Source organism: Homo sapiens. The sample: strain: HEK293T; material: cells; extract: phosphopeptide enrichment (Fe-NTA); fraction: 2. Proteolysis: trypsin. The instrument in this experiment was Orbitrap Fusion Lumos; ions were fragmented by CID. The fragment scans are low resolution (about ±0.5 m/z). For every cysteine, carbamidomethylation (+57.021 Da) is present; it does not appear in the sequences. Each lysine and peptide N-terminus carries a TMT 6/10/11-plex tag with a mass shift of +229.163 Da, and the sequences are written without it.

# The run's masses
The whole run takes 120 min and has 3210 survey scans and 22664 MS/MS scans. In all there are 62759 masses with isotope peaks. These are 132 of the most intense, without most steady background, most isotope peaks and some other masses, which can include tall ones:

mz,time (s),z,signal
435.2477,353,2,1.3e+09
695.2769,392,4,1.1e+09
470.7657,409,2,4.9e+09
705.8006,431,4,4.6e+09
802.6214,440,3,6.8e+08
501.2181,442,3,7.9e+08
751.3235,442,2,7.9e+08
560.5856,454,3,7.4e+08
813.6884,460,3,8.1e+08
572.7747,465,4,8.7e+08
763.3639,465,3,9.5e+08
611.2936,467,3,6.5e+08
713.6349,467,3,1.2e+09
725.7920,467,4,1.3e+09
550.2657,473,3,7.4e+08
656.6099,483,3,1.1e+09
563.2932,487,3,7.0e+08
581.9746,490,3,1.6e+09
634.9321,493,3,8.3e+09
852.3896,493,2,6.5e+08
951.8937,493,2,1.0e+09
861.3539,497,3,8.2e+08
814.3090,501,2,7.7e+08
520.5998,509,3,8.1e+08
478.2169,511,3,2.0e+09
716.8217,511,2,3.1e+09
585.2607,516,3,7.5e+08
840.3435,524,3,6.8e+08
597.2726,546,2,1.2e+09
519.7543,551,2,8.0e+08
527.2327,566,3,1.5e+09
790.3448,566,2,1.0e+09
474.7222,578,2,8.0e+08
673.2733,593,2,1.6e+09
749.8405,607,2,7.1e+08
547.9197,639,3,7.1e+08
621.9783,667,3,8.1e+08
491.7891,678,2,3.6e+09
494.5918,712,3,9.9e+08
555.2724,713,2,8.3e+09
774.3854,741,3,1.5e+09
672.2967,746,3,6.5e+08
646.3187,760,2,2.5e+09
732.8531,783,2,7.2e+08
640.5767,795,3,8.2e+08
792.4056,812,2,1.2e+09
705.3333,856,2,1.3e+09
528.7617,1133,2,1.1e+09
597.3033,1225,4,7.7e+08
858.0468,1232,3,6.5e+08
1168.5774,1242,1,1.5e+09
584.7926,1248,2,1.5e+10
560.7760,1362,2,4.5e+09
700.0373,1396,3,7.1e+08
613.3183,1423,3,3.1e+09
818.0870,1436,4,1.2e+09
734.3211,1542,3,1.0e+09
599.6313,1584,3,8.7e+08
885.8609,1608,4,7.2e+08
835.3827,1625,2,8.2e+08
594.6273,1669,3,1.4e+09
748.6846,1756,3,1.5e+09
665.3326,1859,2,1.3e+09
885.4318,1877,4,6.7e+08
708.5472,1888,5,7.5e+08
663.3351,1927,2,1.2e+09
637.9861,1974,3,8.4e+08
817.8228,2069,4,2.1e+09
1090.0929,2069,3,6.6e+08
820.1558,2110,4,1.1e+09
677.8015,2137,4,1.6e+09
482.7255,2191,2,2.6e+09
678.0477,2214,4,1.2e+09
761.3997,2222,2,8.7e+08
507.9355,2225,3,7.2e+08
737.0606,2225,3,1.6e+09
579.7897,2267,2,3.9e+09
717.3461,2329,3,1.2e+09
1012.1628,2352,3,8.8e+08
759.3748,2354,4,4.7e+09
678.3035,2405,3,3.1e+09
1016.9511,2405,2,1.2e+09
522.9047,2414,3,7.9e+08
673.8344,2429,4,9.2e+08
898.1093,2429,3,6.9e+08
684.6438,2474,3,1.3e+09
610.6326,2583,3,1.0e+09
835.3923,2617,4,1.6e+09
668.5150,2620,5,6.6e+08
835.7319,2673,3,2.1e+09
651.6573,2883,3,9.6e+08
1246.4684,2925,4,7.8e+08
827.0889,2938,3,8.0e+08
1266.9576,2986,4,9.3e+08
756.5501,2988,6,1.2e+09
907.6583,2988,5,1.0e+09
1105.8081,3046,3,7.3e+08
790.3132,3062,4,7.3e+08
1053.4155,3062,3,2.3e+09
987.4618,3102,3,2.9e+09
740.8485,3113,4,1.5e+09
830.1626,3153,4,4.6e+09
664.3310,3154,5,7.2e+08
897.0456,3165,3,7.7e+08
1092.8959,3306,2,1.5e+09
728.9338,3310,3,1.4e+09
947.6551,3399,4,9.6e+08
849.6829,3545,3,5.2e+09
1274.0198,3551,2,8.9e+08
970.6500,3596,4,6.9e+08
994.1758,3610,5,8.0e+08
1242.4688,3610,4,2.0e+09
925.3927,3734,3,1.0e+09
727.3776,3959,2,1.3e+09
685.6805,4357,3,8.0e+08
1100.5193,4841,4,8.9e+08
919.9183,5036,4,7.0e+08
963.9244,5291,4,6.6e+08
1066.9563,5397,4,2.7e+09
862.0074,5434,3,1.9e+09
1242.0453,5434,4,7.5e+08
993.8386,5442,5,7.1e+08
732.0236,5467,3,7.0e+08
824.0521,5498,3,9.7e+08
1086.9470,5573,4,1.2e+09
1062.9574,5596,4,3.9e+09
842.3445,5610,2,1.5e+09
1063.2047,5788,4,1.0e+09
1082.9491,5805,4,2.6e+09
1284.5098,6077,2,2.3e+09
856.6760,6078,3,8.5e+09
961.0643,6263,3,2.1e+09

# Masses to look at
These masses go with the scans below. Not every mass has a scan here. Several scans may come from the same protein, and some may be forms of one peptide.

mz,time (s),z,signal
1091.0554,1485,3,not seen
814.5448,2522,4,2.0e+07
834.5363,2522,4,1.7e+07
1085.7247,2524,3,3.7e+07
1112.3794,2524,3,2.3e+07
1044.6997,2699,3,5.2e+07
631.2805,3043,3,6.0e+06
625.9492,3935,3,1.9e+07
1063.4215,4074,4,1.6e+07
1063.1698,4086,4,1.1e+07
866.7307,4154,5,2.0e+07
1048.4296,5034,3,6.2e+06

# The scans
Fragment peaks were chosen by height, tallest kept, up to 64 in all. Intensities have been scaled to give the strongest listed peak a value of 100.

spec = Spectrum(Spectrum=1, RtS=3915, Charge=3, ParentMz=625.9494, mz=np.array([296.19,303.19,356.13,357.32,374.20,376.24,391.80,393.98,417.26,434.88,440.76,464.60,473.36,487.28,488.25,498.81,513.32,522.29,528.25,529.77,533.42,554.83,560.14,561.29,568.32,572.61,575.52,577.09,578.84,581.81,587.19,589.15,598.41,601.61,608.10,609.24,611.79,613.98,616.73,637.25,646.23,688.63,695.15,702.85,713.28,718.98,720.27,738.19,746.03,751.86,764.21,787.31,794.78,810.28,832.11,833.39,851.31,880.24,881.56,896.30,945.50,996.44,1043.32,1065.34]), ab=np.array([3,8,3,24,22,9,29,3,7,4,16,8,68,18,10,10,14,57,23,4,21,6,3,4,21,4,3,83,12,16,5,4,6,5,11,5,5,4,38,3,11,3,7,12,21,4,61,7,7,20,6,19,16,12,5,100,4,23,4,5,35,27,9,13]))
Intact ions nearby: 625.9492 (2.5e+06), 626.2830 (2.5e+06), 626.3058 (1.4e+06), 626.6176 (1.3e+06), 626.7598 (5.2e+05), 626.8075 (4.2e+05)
Proposed peptide: DEDMLYS[Phospho]PELAQR (99%)
Source protein: WW domain-binding protein 11 (WBP11, Q9Y2W2)
Fragment assignments: y2 at 303.19; y6(2+) at 357.32; y3 at 374.20; y7-H3PO4(2+) at 391.80; y7(2+) at 440.76; y8-H3PO4(2+) at 473.36; y4 at 487.28; b6(2+) at 498.81; y8-H2O(2+) at 513.32; y8(2+) at 522.29; y9-H3PO4(2+) at 529.77; b7-H3PO4(2+) at 533.42; a3 at 561.29; y9(2+) at 578.84; b8-H3PO4(2+) at 581.81; b3 at 589.15; y5-H2O at 598.41; b9-H3PO4(2+) at 646.23; b10-H3PO4(2+) at 702.85; y6 at 713.28; b4 at 720.27; b10(2+) at 751.86; b11(2+) at 787.31; b5 at 833.39; b12(2+) at 851.31; y7 at 880.24; y8-H3PO4 at 945.50; b6 at 996.44; y8 at 1043.32

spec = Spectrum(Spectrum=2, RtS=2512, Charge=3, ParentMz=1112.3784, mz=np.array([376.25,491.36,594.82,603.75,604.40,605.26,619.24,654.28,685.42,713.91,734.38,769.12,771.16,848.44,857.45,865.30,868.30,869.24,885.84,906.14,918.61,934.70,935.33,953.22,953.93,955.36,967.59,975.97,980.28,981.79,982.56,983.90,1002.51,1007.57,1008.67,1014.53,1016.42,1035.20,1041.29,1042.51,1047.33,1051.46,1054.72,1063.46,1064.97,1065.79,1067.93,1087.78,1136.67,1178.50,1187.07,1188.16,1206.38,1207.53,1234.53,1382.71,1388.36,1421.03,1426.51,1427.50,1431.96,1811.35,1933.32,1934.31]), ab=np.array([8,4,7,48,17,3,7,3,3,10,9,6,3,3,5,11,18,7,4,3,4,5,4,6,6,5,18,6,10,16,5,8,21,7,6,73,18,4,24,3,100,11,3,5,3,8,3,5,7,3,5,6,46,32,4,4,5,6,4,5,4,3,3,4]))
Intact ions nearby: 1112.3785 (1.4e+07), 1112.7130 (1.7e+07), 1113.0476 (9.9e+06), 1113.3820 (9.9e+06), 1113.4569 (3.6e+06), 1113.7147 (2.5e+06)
Proposed peptide: GHDDDVS[Phospho]S[Phospho]T[Phospho]S[Phospho]EDDGYPEDMDQDK (98%)
Source protein: WW domain-binding protein 11 (WBP11, Q9Y2W2)
Fragment assignments: y1 at 376.25; y8(2+) at 603.75; y3 at 619.24; b4 at 654.28; y9(2+) at 685.42; y10(2+) at 713.91; y4 at 734.38; b5 at 769.12; y11(2+) at 771.16; y5 at 865.30; b6 at 868.30; b6+i at 869.24; b13-H3PO4(2+) at 906.14; b14-H3PO4(2+) at 934.70; b13(2+) at 955.36; y14-H2O(2+) at 967.59; y6 at 980.28; b14(2+) at 983.90; b15-H3PO4(2+) at 1016.42; b7 at 1035.20; b16-H3PO4(2+) at 1064.97; b17(2+) at 1178.50; b18-H3PO4(2+) at 1187.07; y8 at 1206.38; y8+i at 1207.53; y17(2+) at 1234.53; y10 at 1426.51; b13-H3PO4 at 1811.35

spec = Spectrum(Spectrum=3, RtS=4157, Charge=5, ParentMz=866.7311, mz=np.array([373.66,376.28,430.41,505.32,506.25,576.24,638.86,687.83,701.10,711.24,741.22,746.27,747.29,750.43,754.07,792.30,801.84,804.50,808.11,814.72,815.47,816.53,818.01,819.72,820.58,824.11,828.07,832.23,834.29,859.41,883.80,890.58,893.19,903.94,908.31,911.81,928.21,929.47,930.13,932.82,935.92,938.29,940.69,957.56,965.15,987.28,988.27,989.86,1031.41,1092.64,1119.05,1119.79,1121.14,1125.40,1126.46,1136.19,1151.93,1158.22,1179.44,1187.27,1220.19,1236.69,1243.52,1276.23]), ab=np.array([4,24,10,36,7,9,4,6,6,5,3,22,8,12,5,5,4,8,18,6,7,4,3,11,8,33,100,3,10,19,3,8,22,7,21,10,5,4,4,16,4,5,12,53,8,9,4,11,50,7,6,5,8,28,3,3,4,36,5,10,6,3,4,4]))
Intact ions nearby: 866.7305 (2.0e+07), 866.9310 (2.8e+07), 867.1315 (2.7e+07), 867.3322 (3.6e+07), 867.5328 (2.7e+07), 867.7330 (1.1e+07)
Proposed peptide: MAGQEIPEEGREVEEFS[Phospho]EDDDEDDS[Phospho]DDS[Phospho]EAEK (65%) or something else (35%)
Source protein: WW domain-binding protein 11 (WBP11, Q9Y2W2), if the peptide is right
Fragment assignments: y1 at 376.28; b6(2+) at 430.41; y2 at 505.32; y2+i at 506.25; y3 at 576.24; b5 at 746.27; b5+i at 747.29; y10(2+) at 750.43; y11(2+) at 814.72; b6 at 859.41; b14(2+) at 893.19; b15(2+) at 957.56; y6 at 987.28; y6+i at 988.27; b16(2+) at 1031.41; y25(3+) or y26-H3PO4(3+) at 1125.40; y26(3+) at 1158.22; b19(2+) at 1236.69

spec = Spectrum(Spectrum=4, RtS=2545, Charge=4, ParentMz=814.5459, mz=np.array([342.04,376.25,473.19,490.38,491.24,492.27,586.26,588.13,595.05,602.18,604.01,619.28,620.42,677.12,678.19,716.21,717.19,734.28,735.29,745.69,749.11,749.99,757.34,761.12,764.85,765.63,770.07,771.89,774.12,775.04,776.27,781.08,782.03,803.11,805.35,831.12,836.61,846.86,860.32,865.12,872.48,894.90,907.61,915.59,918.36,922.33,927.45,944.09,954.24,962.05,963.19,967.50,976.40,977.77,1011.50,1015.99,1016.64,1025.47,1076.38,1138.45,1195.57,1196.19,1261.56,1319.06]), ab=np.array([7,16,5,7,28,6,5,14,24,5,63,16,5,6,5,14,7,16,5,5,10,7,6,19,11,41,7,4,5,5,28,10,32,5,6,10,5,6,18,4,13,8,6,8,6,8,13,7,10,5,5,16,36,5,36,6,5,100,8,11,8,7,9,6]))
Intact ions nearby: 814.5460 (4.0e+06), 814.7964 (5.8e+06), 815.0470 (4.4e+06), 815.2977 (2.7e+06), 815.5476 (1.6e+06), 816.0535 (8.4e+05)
Proposed peptide: GHDDDVS[Phospho]S[Phospho]T[Phospho]SEDDGYPEDMDQDK (25%) or GHDDDVSS[Phospho]T[Phospho]S[Phospho]EDDGYPEDMDQDK (15%) or GHDDDVS[Phospho]ST[Phospho]S[Phospho]EDDGYPEDMDQDK (15%) or GHDDDVS[Phospho]S[Phospho]TS[Phospho]EDDGYPEDMDQDK (15%) or something else (30%)
Source protein: WW domain-binding protein 11 (WBP11, Q9Y2W2), if the peptide is right
Fragment assignments for the leading candidate: y1 at 376.25; y2-H2O at 473.19; y2 at 491.24; y2+i at 492.27; y8(2+) at 604.01; y3 at 619.28; y3+i at 620.42; y4 at 734.28; y4+i at 735.29; b14-H3PO4(2+) at 894.90; b15-H3PO4(2+) at 976.40; b15(2+) at 1025.47; b17(2+) at 1138.45; b19(2+) at 1261.56; b20(2+) at 1319.06

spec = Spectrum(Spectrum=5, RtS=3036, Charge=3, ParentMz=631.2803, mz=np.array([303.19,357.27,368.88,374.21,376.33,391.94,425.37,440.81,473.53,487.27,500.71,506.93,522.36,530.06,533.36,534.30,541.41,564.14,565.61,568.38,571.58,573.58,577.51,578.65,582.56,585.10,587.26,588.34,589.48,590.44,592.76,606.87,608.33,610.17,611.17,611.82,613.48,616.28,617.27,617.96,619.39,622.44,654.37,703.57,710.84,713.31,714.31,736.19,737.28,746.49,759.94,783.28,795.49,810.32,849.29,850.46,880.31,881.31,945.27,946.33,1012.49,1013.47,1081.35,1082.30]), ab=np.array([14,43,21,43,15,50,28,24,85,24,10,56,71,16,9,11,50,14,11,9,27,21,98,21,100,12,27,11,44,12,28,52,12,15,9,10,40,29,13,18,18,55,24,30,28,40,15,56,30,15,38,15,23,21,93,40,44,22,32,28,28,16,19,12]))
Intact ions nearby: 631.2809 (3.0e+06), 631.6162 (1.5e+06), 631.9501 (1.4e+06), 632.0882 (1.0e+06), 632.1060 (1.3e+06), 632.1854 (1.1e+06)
Compared with scan 1, this peptide measures about 15.99 Da heavier. The peaks in common include scan 1's y2, y3, y4, y6, y6(2+), y7, y7(2+) and y8(2+). Shifted by that mass, divided by the ion's charge: scan 1's b4 to 736.19, b5 to 849.29, b6 to 1012.49, b6(2+) to 506.93, b10(2+) to 759.94.
Proposed peptide: DEDM[Oxidation]LYS[Phospho]PELAQR (99%)
Source protein: WW domain-binding protein 11 (WBP11, Q9Y2W2)
Fragment assignments: y2 at 303.19; y6(2+) at 357.27; y3 at 374.21; y7(2+) at 440.81; y4 at 487.27; b6(2+) at 506.93; y8(2+) at 522.36; b7-H3PO4(2+) at 541.41; y5 at 616.28; y5+i at 617.27; b9-H3PO4(2+) at 654.37; b10-H3PO4(2+) at 710.84; y6 at 713.31; y6+i at 714.31; b4 at 736.19; b4+i at 737.28; b11-H3PO4(2+) at 746.49; b10(2+) at 759.94; b11(2+) at 795.49; b12-H3PO4(2+) at 810.32; b5 at 849.29; b5+i at 850.46; y7 at 880.31; y7+i at 881.31; b6 at 1012.49; b6+i at 1013.47

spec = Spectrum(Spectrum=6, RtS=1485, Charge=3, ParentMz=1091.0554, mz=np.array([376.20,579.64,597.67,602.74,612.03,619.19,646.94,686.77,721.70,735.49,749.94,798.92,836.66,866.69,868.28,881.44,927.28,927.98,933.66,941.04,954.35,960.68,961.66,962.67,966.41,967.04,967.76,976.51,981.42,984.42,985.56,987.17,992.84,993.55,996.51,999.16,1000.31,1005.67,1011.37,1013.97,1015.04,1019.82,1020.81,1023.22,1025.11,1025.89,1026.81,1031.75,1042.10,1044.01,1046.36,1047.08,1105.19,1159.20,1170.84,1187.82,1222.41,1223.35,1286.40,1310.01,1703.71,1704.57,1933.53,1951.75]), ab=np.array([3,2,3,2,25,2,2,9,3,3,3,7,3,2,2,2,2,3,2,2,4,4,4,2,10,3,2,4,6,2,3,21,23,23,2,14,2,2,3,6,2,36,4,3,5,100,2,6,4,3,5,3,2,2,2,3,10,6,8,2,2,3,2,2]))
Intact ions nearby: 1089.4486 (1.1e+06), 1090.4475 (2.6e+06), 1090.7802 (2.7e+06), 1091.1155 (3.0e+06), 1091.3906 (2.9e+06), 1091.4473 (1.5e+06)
Proposed peptide: GHDDDVS[Phospho]S[Phospho]TS[Phospho]EDDGYPEDM[Oxidation]DQDK (35%) or GHDDDVSS[Phospho]T[Phospho]S[Phospho]EDDGYPEDM[Oxidation]DQDK (20%) or GHDDDVS[Phospho]S[Phospho]T[Phospho]SEDDGYPEDM[Oxidation]DQDK (15%) or GHDDDVS[Phospho]ST[Phospho]S[Phospho]EDDGYPEDM[Oxidation]DQDK (15%) or something else (15%)
Source protein: WW domain-binding protein 11 (WBP11, Q9Y2W2)
Fragment assignments for the leading candidate: y1 at 376.20; y8(2+) at 612.03; y3 at 619.19; b10-H3PO4(2+) at 686.77; b13-H3PO4(2+) at 866.69; b6 at 868.28; y5 at 881.44; y6 at 996.51; b16-H3PO4(2+) at 1025.11; y8 at 1222.41; y8+i at 1223.35

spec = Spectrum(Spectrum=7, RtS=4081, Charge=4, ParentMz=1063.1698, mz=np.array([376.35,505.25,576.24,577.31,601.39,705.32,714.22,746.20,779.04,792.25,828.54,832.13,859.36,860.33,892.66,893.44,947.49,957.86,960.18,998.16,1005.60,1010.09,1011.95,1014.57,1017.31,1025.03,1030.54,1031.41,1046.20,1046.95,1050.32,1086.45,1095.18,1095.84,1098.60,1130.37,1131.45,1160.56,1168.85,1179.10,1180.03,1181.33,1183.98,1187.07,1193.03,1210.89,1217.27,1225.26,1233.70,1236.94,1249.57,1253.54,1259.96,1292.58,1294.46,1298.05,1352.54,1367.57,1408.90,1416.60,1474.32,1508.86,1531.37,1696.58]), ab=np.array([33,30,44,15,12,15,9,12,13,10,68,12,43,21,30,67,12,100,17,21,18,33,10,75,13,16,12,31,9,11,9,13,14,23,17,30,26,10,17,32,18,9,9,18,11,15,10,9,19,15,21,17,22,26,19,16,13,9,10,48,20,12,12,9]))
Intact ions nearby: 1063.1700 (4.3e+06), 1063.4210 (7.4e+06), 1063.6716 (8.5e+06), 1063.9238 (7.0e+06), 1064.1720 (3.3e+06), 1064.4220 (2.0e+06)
Proposed peptide: MAGQEIPEEGREVEEFS[Phospho]EDDDEDDS[Phospho]DDSEAEK (75%) or MAGQEIPEEGREVEEFS[Phospho]EDDDEDDSDDS[Phospho]EAEK (20%) or MAGQEIPEEGREVEEFSEDDDEDDS[Phospho]DDS[Phospho]EAEK (5%)
Source protein: WW domain-binding protein 11 (WBP11, Q9Y2W2)
Fragment assignments for the leading candidate: y1 at 376.35; y2 at 505.25; y3 at 576.24; y3+i at 577.31; y4 at 705.32; b11(2+) at 714.22; b5 at 746.20; b12(2+) at 779.04; y5 at 792.25; b13(2+) at 828.54; b6 at 859.36; b6+i at 860.33; y14(2+) at 947.49; b15(2+) at 957.86; y15(2+) at 1011.95; b16(2+) at 1031.41; y16-H2O(2+) at 1086.45; y16(2+) at 1095.84; b18-H3PO4(2+) at 1130.37; y17(2+) or y27(3+) at 1168.85; b18(2+) at 1179.10; y18(2+) at 1233.70; b19(2+) at 1236.94; b10-H2O at 1253.54; b20(2+) at 1294.46; y19(2+) at 1298.05; b24(2+) or y11-NH3 at 1531.37; y26(2+) at 1696.58

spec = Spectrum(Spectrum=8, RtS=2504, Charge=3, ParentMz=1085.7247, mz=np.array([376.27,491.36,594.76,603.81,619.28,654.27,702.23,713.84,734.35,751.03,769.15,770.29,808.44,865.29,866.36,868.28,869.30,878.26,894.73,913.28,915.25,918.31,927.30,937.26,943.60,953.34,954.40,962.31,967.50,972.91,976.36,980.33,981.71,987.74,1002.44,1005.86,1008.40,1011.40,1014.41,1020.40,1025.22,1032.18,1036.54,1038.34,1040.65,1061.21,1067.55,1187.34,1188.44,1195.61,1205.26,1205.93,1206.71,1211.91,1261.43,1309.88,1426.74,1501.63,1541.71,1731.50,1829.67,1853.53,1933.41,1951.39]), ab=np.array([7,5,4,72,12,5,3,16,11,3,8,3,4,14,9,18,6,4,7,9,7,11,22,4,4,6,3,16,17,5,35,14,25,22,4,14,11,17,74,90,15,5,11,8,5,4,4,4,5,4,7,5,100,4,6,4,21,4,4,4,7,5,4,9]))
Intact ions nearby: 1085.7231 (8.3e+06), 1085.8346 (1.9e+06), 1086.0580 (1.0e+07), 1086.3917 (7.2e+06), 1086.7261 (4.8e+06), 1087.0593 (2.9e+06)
Proposed peptide: GHDDDVS[Phospho]S[Phospho]TS[Phospho]EDDGYPEDMDQDK (50%) or GHDDDVSS[Phospho]T[Phospho]S[Phospho]EDDGYPEDMDQDK (20%) or GHDDDVS[Phospho]ST[Phospho]S[Phospho]EDDGYPEDMDQDK (20%) or GHDDDVS[Phospho]S[Phospho]T[Phospho]SEDDGYPEDMDQDK (5%)
Source protein: WW domain-binding protein 11 (WBP11, Q9Y2W2)
Fragment assignments for the leading candidate: y1 at 376.27; y2 at 491.36; y3 at 619.28; b4 at 654.27; y10(2+) at 713.84; y4 at 734.35; b5 at 769.15; b5+i at 770.29; y5 at 865.29; b6 at 868.28; b6+i at 869.30; b14-H3PO4(2+) at 894.73; b13(2+) at 915.25; b7-H3PO4 at 937.26; b14(2+) at 943.60; y6-H2O at 962.31; b15-H3PO4(2+) at 976.36; y6 at 980.33; b15(2+) or b16-H3PO4(2+) at 1025.22; y8-H2O at 1188.44; b9-H3PO4 at 1205.26; y8 at 1206.71; b19(2+) at 1261.43; y10 at 1426.74; b11-H3PO4 at 1501.63; y11 at 1541.71; b13-H3PO4 at 1731.50; b13 at 1829.67; b15-H3PO4 at 1951.39

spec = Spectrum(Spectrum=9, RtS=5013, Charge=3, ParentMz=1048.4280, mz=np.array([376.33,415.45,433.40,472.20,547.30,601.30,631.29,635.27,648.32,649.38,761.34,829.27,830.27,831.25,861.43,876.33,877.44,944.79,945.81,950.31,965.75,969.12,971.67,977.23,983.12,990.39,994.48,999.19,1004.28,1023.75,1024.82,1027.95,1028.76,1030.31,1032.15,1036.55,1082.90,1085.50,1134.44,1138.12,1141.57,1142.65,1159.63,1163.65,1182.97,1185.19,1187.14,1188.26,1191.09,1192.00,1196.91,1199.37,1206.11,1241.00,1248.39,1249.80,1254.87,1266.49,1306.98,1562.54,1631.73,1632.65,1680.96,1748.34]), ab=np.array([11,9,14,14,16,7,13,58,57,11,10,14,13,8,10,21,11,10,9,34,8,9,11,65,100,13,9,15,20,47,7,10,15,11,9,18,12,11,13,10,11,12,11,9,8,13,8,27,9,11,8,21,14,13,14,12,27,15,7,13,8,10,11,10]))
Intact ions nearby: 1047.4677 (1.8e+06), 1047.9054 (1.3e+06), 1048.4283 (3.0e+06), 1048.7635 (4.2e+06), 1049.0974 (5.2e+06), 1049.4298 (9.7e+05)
Proposed peptide: ELYPEEFET[Phospho]DS[Phospho]S[Phospho]DQQDITNGK (90%)
Source protein: Isoform 2 of Uncharacterized protein NKAPD1 (NKAPD1, Q6ZUT1-2)
Fragment assignments: y1 at 376.33; b2 at 472.20; y3 at 547.30; y4-NH3 at 631.29; b3 at 635.27; y4 at 648.32; y4+i at 649.38; y5 at 761.34; b5 at 861.43; y6 at 876.33; y6+i at 877.44; b6 at 990.39; y14(2+) or y7 at 1004.28; b15-H3PO4(2+) at 1085.50; b15(2+) at 1134.44; b16-H2O(2+) at 1182.97; b16(2+) at 1192.00; b17-H3PO4(2+) at 1199.37; y18-H3PO4(2+) or y17(2+) at 1206.11; b17(2+) at 1248.39; b18-H3PO4(2+) at 1249.80; y18(2+) at 1254.87; b8 at 1266.49; b19-H3PO4(2+) at 1306.98; b10 at 1562.54; b11-H3PO4 at 1631.73

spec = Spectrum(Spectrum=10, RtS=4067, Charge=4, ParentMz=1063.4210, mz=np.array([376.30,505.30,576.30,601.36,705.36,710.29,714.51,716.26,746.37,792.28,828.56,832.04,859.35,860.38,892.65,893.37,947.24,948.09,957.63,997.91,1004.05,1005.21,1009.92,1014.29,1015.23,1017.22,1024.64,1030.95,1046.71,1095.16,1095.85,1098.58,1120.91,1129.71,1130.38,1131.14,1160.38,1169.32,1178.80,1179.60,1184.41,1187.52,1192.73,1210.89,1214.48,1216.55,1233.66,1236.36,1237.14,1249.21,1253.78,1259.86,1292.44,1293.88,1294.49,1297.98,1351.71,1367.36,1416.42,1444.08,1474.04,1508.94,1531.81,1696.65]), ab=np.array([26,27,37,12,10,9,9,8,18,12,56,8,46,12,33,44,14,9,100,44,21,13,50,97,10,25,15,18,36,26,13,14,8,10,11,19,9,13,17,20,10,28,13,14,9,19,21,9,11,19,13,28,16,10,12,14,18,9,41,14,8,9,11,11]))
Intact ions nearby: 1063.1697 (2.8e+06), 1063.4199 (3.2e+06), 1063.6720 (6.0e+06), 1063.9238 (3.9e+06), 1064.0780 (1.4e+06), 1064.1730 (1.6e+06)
Proposed peptide: MAGQEIPEEGREVEEFS[Phospho]EDDDEDDS[Phospho]DDSEAEK isolated at M+1 (75%) or MAGQEIPEEGREVEEFS[Phospho]EDDDEDDSDDS[Phospho]EAEK isolated at M+1 (20%)
Source protein: WW domain-binding protein 11 (WBP11, Q9Y2W2)
Fragment assignments for the leading candidate: y1 at 376.30; y2 at 505.30; y3 at 576.30; y4 at 705.36; y10(2+) at 710.29; b11(2+) at 714.51; b5 at 746.37; y5 at 792.28; b13(2+) at 828.56; b6 at 859.35; b6+i at 860.38; b14(2+) at 893.37; b15(2+) at 957.63; b16(2+) at 1030.95; y16-H3PO4(2+) at 1046.71; y16(2+) at 1095.16; y18-H3PO4(2+) at 1184.41; b19-H3PO4(2+) at 1187.52; b9 at 1214.48; y18(2+) at 1233.66; b19(2+) at 1236.36; b20(2+) at 1294.49; y19(2+) at 1297.98; b21(2+) at 1351.71; b22-H3PO4(2+) at 1367.36; b22(2+) at 1416.42; b23(2+) at 1474.04

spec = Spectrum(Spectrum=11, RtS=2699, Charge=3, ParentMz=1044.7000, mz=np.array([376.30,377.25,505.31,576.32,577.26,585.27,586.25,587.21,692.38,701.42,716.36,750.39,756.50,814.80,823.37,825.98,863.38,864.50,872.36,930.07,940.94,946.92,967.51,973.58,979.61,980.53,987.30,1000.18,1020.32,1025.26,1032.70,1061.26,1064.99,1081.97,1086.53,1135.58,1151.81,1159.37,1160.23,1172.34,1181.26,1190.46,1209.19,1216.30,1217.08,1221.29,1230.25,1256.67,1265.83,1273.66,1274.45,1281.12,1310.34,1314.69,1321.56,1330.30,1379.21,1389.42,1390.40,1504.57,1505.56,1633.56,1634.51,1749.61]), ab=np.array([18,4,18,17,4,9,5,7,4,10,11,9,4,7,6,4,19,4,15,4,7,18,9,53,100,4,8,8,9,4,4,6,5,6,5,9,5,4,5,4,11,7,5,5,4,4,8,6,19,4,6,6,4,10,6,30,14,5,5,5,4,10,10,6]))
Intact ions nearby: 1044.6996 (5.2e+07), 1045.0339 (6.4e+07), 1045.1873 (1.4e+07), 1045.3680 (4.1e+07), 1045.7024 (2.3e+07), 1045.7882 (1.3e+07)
Proposed peptide: EVEEFS[Phospho]EDDDEDDS[Phospho]DDS[Phospho]EAEK (95%)
Source protein: WW domain-binding protein 11 (WBP11, Q9Y2W2)
Fragment assignments: y1 at 376.30; y1+i at 377.25; y2 at 505.31; y3 at 576.32; y3+i at 577.26; b3 at 587.21; y10-H3PO4(2+) at 701.42; b4 at 716.36; y10(2+) at 750.39; y11(2+) at 814.80; y12-H3PO4(2+) at 823.37; b12-H3PO4(2+) at 825.98; b5 at 863.38; b5+i at 864.50; y5 at 872.36; y13(2+) at 930.07; y6 or y14(2+) at 987.30; b16-H3PO4(2+) at 1081.97; y16-H3PO4(2+) at 1086.53; y16(2+) at 1135.58; b7 at 1159.37; b19-H3PO4(2+) at 1265.83; y18(2+) at 1273.66; b8 at 1274.45; b19(2+) at 1314.69; b20-H3PO4(2+) at 1330.30; b20(2+) at 1379.21; b9 at 1389.42; b9+i at 1390.40; b10 at 1504.57; b10+i at 1505.56; b11 at 1633.56; b11+i at 1634.51

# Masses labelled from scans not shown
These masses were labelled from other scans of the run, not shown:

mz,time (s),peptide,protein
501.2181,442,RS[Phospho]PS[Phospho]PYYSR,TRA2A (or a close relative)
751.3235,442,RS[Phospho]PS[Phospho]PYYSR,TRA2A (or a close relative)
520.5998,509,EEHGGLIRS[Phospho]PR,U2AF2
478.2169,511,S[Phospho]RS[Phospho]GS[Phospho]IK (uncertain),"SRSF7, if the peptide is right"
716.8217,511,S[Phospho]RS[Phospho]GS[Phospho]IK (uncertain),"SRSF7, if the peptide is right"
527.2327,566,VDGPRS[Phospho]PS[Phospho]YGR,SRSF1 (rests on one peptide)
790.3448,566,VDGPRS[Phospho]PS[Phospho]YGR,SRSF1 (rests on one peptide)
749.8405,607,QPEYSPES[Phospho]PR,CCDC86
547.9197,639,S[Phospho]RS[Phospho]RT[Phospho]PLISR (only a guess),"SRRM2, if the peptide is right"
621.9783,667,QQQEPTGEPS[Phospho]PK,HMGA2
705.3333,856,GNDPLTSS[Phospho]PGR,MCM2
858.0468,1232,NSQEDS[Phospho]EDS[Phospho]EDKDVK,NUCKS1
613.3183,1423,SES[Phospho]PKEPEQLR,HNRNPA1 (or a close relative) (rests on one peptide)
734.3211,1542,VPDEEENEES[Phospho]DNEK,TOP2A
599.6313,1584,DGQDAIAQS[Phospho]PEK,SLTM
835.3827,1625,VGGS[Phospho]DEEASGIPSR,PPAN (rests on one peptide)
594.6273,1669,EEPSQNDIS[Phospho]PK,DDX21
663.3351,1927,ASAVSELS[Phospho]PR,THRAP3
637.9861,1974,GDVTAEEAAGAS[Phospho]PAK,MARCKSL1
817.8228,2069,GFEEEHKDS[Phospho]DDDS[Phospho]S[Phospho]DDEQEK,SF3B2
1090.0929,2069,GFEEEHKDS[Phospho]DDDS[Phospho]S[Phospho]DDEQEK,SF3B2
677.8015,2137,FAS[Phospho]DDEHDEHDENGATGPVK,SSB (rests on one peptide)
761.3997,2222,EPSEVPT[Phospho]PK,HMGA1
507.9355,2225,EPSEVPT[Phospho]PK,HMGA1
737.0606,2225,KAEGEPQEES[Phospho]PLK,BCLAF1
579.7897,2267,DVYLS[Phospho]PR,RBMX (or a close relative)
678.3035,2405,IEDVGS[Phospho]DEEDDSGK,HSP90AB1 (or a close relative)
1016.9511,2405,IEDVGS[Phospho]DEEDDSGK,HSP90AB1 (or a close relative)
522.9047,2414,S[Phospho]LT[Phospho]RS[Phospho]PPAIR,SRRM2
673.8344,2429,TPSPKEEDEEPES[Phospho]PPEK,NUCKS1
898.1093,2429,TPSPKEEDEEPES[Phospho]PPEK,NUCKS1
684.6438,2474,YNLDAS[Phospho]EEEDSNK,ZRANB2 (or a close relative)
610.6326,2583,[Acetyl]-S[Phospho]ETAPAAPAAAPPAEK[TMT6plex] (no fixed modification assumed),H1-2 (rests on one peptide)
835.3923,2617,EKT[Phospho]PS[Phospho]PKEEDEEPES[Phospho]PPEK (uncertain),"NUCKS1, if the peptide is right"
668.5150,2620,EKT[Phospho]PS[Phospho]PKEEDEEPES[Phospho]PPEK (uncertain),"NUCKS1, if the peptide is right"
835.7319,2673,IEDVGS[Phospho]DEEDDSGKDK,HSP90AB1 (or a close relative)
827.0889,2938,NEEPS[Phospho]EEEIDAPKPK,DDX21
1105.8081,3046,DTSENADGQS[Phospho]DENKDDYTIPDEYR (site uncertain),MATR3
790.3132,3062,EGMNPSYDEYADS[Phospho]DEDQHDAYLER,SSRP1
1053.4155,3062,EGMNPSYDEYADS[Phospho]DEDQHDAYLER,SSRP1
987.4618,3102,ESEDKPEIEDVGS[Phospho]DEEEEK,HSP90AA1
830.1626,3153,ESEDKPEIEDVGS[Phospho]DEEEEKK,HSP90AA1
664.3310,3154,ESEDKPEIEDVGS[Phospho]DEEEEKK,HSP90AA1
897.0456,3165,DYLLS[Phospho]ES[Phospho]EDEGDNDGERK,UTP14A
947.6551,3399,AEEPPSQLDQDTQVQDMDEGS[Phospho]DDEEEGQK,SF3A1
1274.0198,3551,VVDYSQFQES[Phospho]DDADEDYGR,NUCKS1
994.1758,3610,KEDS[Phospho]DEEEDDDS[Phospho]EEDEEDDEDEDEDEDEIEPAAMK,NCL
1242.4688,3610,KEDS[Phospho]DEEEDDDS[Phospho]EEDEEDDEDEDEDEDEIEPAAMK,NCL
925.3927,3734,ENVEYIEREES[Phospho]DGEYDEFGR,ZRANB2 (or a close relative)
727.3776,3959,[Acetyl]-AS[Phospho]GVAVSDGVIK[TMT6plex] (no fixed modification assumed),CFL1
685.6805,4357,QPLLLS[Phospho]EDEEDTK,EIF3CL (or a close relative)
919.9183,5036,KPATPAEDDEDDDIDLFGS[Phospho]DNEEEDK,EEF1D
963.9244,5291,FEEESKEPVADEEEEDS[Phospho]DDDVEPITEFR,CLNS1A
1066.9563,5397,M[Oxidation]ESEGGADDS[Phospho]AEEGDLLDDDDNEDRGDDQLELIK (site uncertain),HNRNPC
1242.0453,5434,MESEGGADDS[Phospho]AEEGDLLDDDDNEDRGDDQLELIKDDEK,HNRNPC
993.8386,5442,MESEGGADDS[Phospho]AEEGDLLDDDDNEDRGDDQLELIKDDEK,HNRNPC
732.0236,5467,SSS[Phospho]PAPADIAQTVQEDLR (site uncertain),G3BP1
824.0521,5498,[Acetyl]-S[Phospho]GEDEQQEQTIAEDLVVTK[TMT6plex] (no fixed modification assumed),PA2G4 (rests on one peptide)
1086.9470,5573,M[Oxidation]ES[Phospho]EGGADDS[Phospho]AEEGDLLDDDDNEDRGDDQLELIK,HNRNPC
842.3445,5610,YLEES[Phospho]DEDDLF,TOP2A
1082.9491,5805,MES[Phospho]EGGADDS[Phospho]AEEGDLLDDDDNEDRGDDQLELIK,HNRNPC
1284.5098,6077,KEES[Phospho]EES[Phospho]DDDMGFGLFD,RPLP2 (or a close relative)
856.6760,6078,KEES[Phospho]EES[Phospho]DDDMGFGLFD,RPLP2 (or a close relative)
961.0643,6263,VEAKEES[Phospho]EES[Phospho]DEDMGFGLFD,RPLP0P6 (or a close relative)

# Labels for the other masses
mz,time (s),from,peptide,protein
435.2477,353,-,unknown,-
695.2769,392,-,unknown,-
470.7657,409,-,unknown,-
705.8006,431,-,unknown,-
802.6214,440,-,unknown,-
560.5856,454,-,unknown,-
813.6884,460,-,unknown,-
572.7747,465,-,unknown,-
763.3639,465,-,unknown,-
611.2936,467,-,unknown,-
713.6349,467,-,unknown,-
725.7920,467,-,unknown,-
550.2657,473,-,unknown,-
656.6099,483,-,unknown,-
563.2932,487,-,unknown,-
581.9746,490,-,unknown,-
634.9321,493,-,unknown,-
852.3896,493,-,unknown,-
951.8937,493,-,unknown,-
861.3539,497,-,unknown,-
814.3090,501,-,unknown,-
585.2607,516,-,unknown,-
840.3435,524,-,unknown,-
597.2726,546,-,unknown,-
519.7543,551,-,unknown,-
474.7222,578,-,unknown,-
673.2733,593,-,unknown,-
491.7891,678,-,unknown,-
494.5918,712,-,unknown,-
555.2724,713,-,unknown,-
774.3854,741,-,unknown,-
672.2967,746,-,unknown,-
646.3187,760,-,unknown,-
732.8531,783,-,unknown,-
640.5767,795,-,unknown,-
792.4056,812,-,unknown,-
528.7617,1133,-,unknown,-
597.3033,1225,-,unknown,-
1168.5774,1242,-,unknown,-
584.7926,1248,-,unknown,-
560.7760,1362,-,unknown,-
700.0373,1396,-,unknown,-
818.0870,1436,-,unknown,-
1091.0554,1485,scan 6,GHDDDVS[Phospho]S[Phospho]TS[Phospho]EDDGYPEDM[Oxidation]DQDK (site uncertain),WBP11
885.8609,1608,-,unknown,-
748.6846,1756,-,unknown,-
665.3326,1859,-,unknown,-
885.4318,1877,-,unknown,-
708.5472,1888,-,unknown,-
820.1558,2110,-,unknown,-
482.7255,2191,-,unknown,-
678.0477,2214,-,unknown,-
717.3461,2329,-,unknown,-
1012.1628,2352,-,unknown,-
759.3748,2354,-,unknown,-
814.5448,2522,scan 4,GHDDDVS[Phospho]S[Phospho]T[Phospho]SEDDGYPEDMDQDK (only a guess),"WBP11, if the peptide is right"
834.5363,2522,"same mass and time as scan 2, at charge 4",GHDDDVS[Phospho]S[Phospho]T[Phospho]S[Phospho]EDDGYPEDMDQDK,WBP11
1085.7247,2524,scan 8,GHDDDVS[Phospho]S[Phospho]TS[Phospho]EDDGYPEDMDQDK (site uncertain),WBP11
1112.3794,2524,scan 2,GHDDDVS[Phospho]S[Phospho]T[Phospho]S[Phospho]EDDGYPEDMDQDK,WBP11
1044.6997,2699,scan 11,EVEEFS[Phospho]EDDDEDDS[Phospho]DDS[Phospho]EAEK,WBP11
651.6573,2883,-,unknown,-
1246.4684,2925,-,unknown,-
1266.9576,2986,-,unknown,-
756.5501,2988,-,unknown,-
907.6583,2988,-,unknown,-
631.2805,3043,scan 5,DEDM[Oxidation]LYS[Phospho]PELAQR,WBP11
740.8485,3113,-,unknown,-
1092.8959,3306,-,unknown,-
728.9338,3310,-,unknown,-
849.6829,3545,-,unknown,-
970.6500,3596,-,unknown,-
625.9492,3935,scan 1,DEDMLYS[Phospho]PELAQR,WBP11
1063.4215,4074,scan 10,MAGQEIPEEGREVEEFS[Phospho]EDDDEDDS[Phospho]DDSEAEK isolated at M+1 (site uncertain),WBP11
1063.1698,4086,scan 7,MAGQEIPEEGREVEEFS[Phospho]EDDDEDDS[Phospho]DDSEAEK (site uncertain),WBP11
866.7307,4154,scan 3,MAGQEIPEEGREVEEFS[Phospho]EDDDEDDS[Phospho]DDS[Phospho]EAEK (uncertain),"WBP11, if the peptide is right"
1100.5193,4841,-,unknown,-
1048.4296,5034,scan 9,ELYPEEFET[Phospho]DS[Phospho]S[Phospho]DQQDITNGK,NKAPD1
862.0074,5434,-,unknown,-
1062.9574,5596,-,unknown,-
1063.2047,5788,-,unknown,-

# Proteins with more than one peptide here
- Scans 1, 2, 5, 6, 7, 8, 10 and 11: 4 peptides of WW domain-binding protein 11 (WBP11, Q9Y2W2). These scans cover residues 231-266 and 337-368 of its 641 residues. Scans 3 and 4 may belong here too.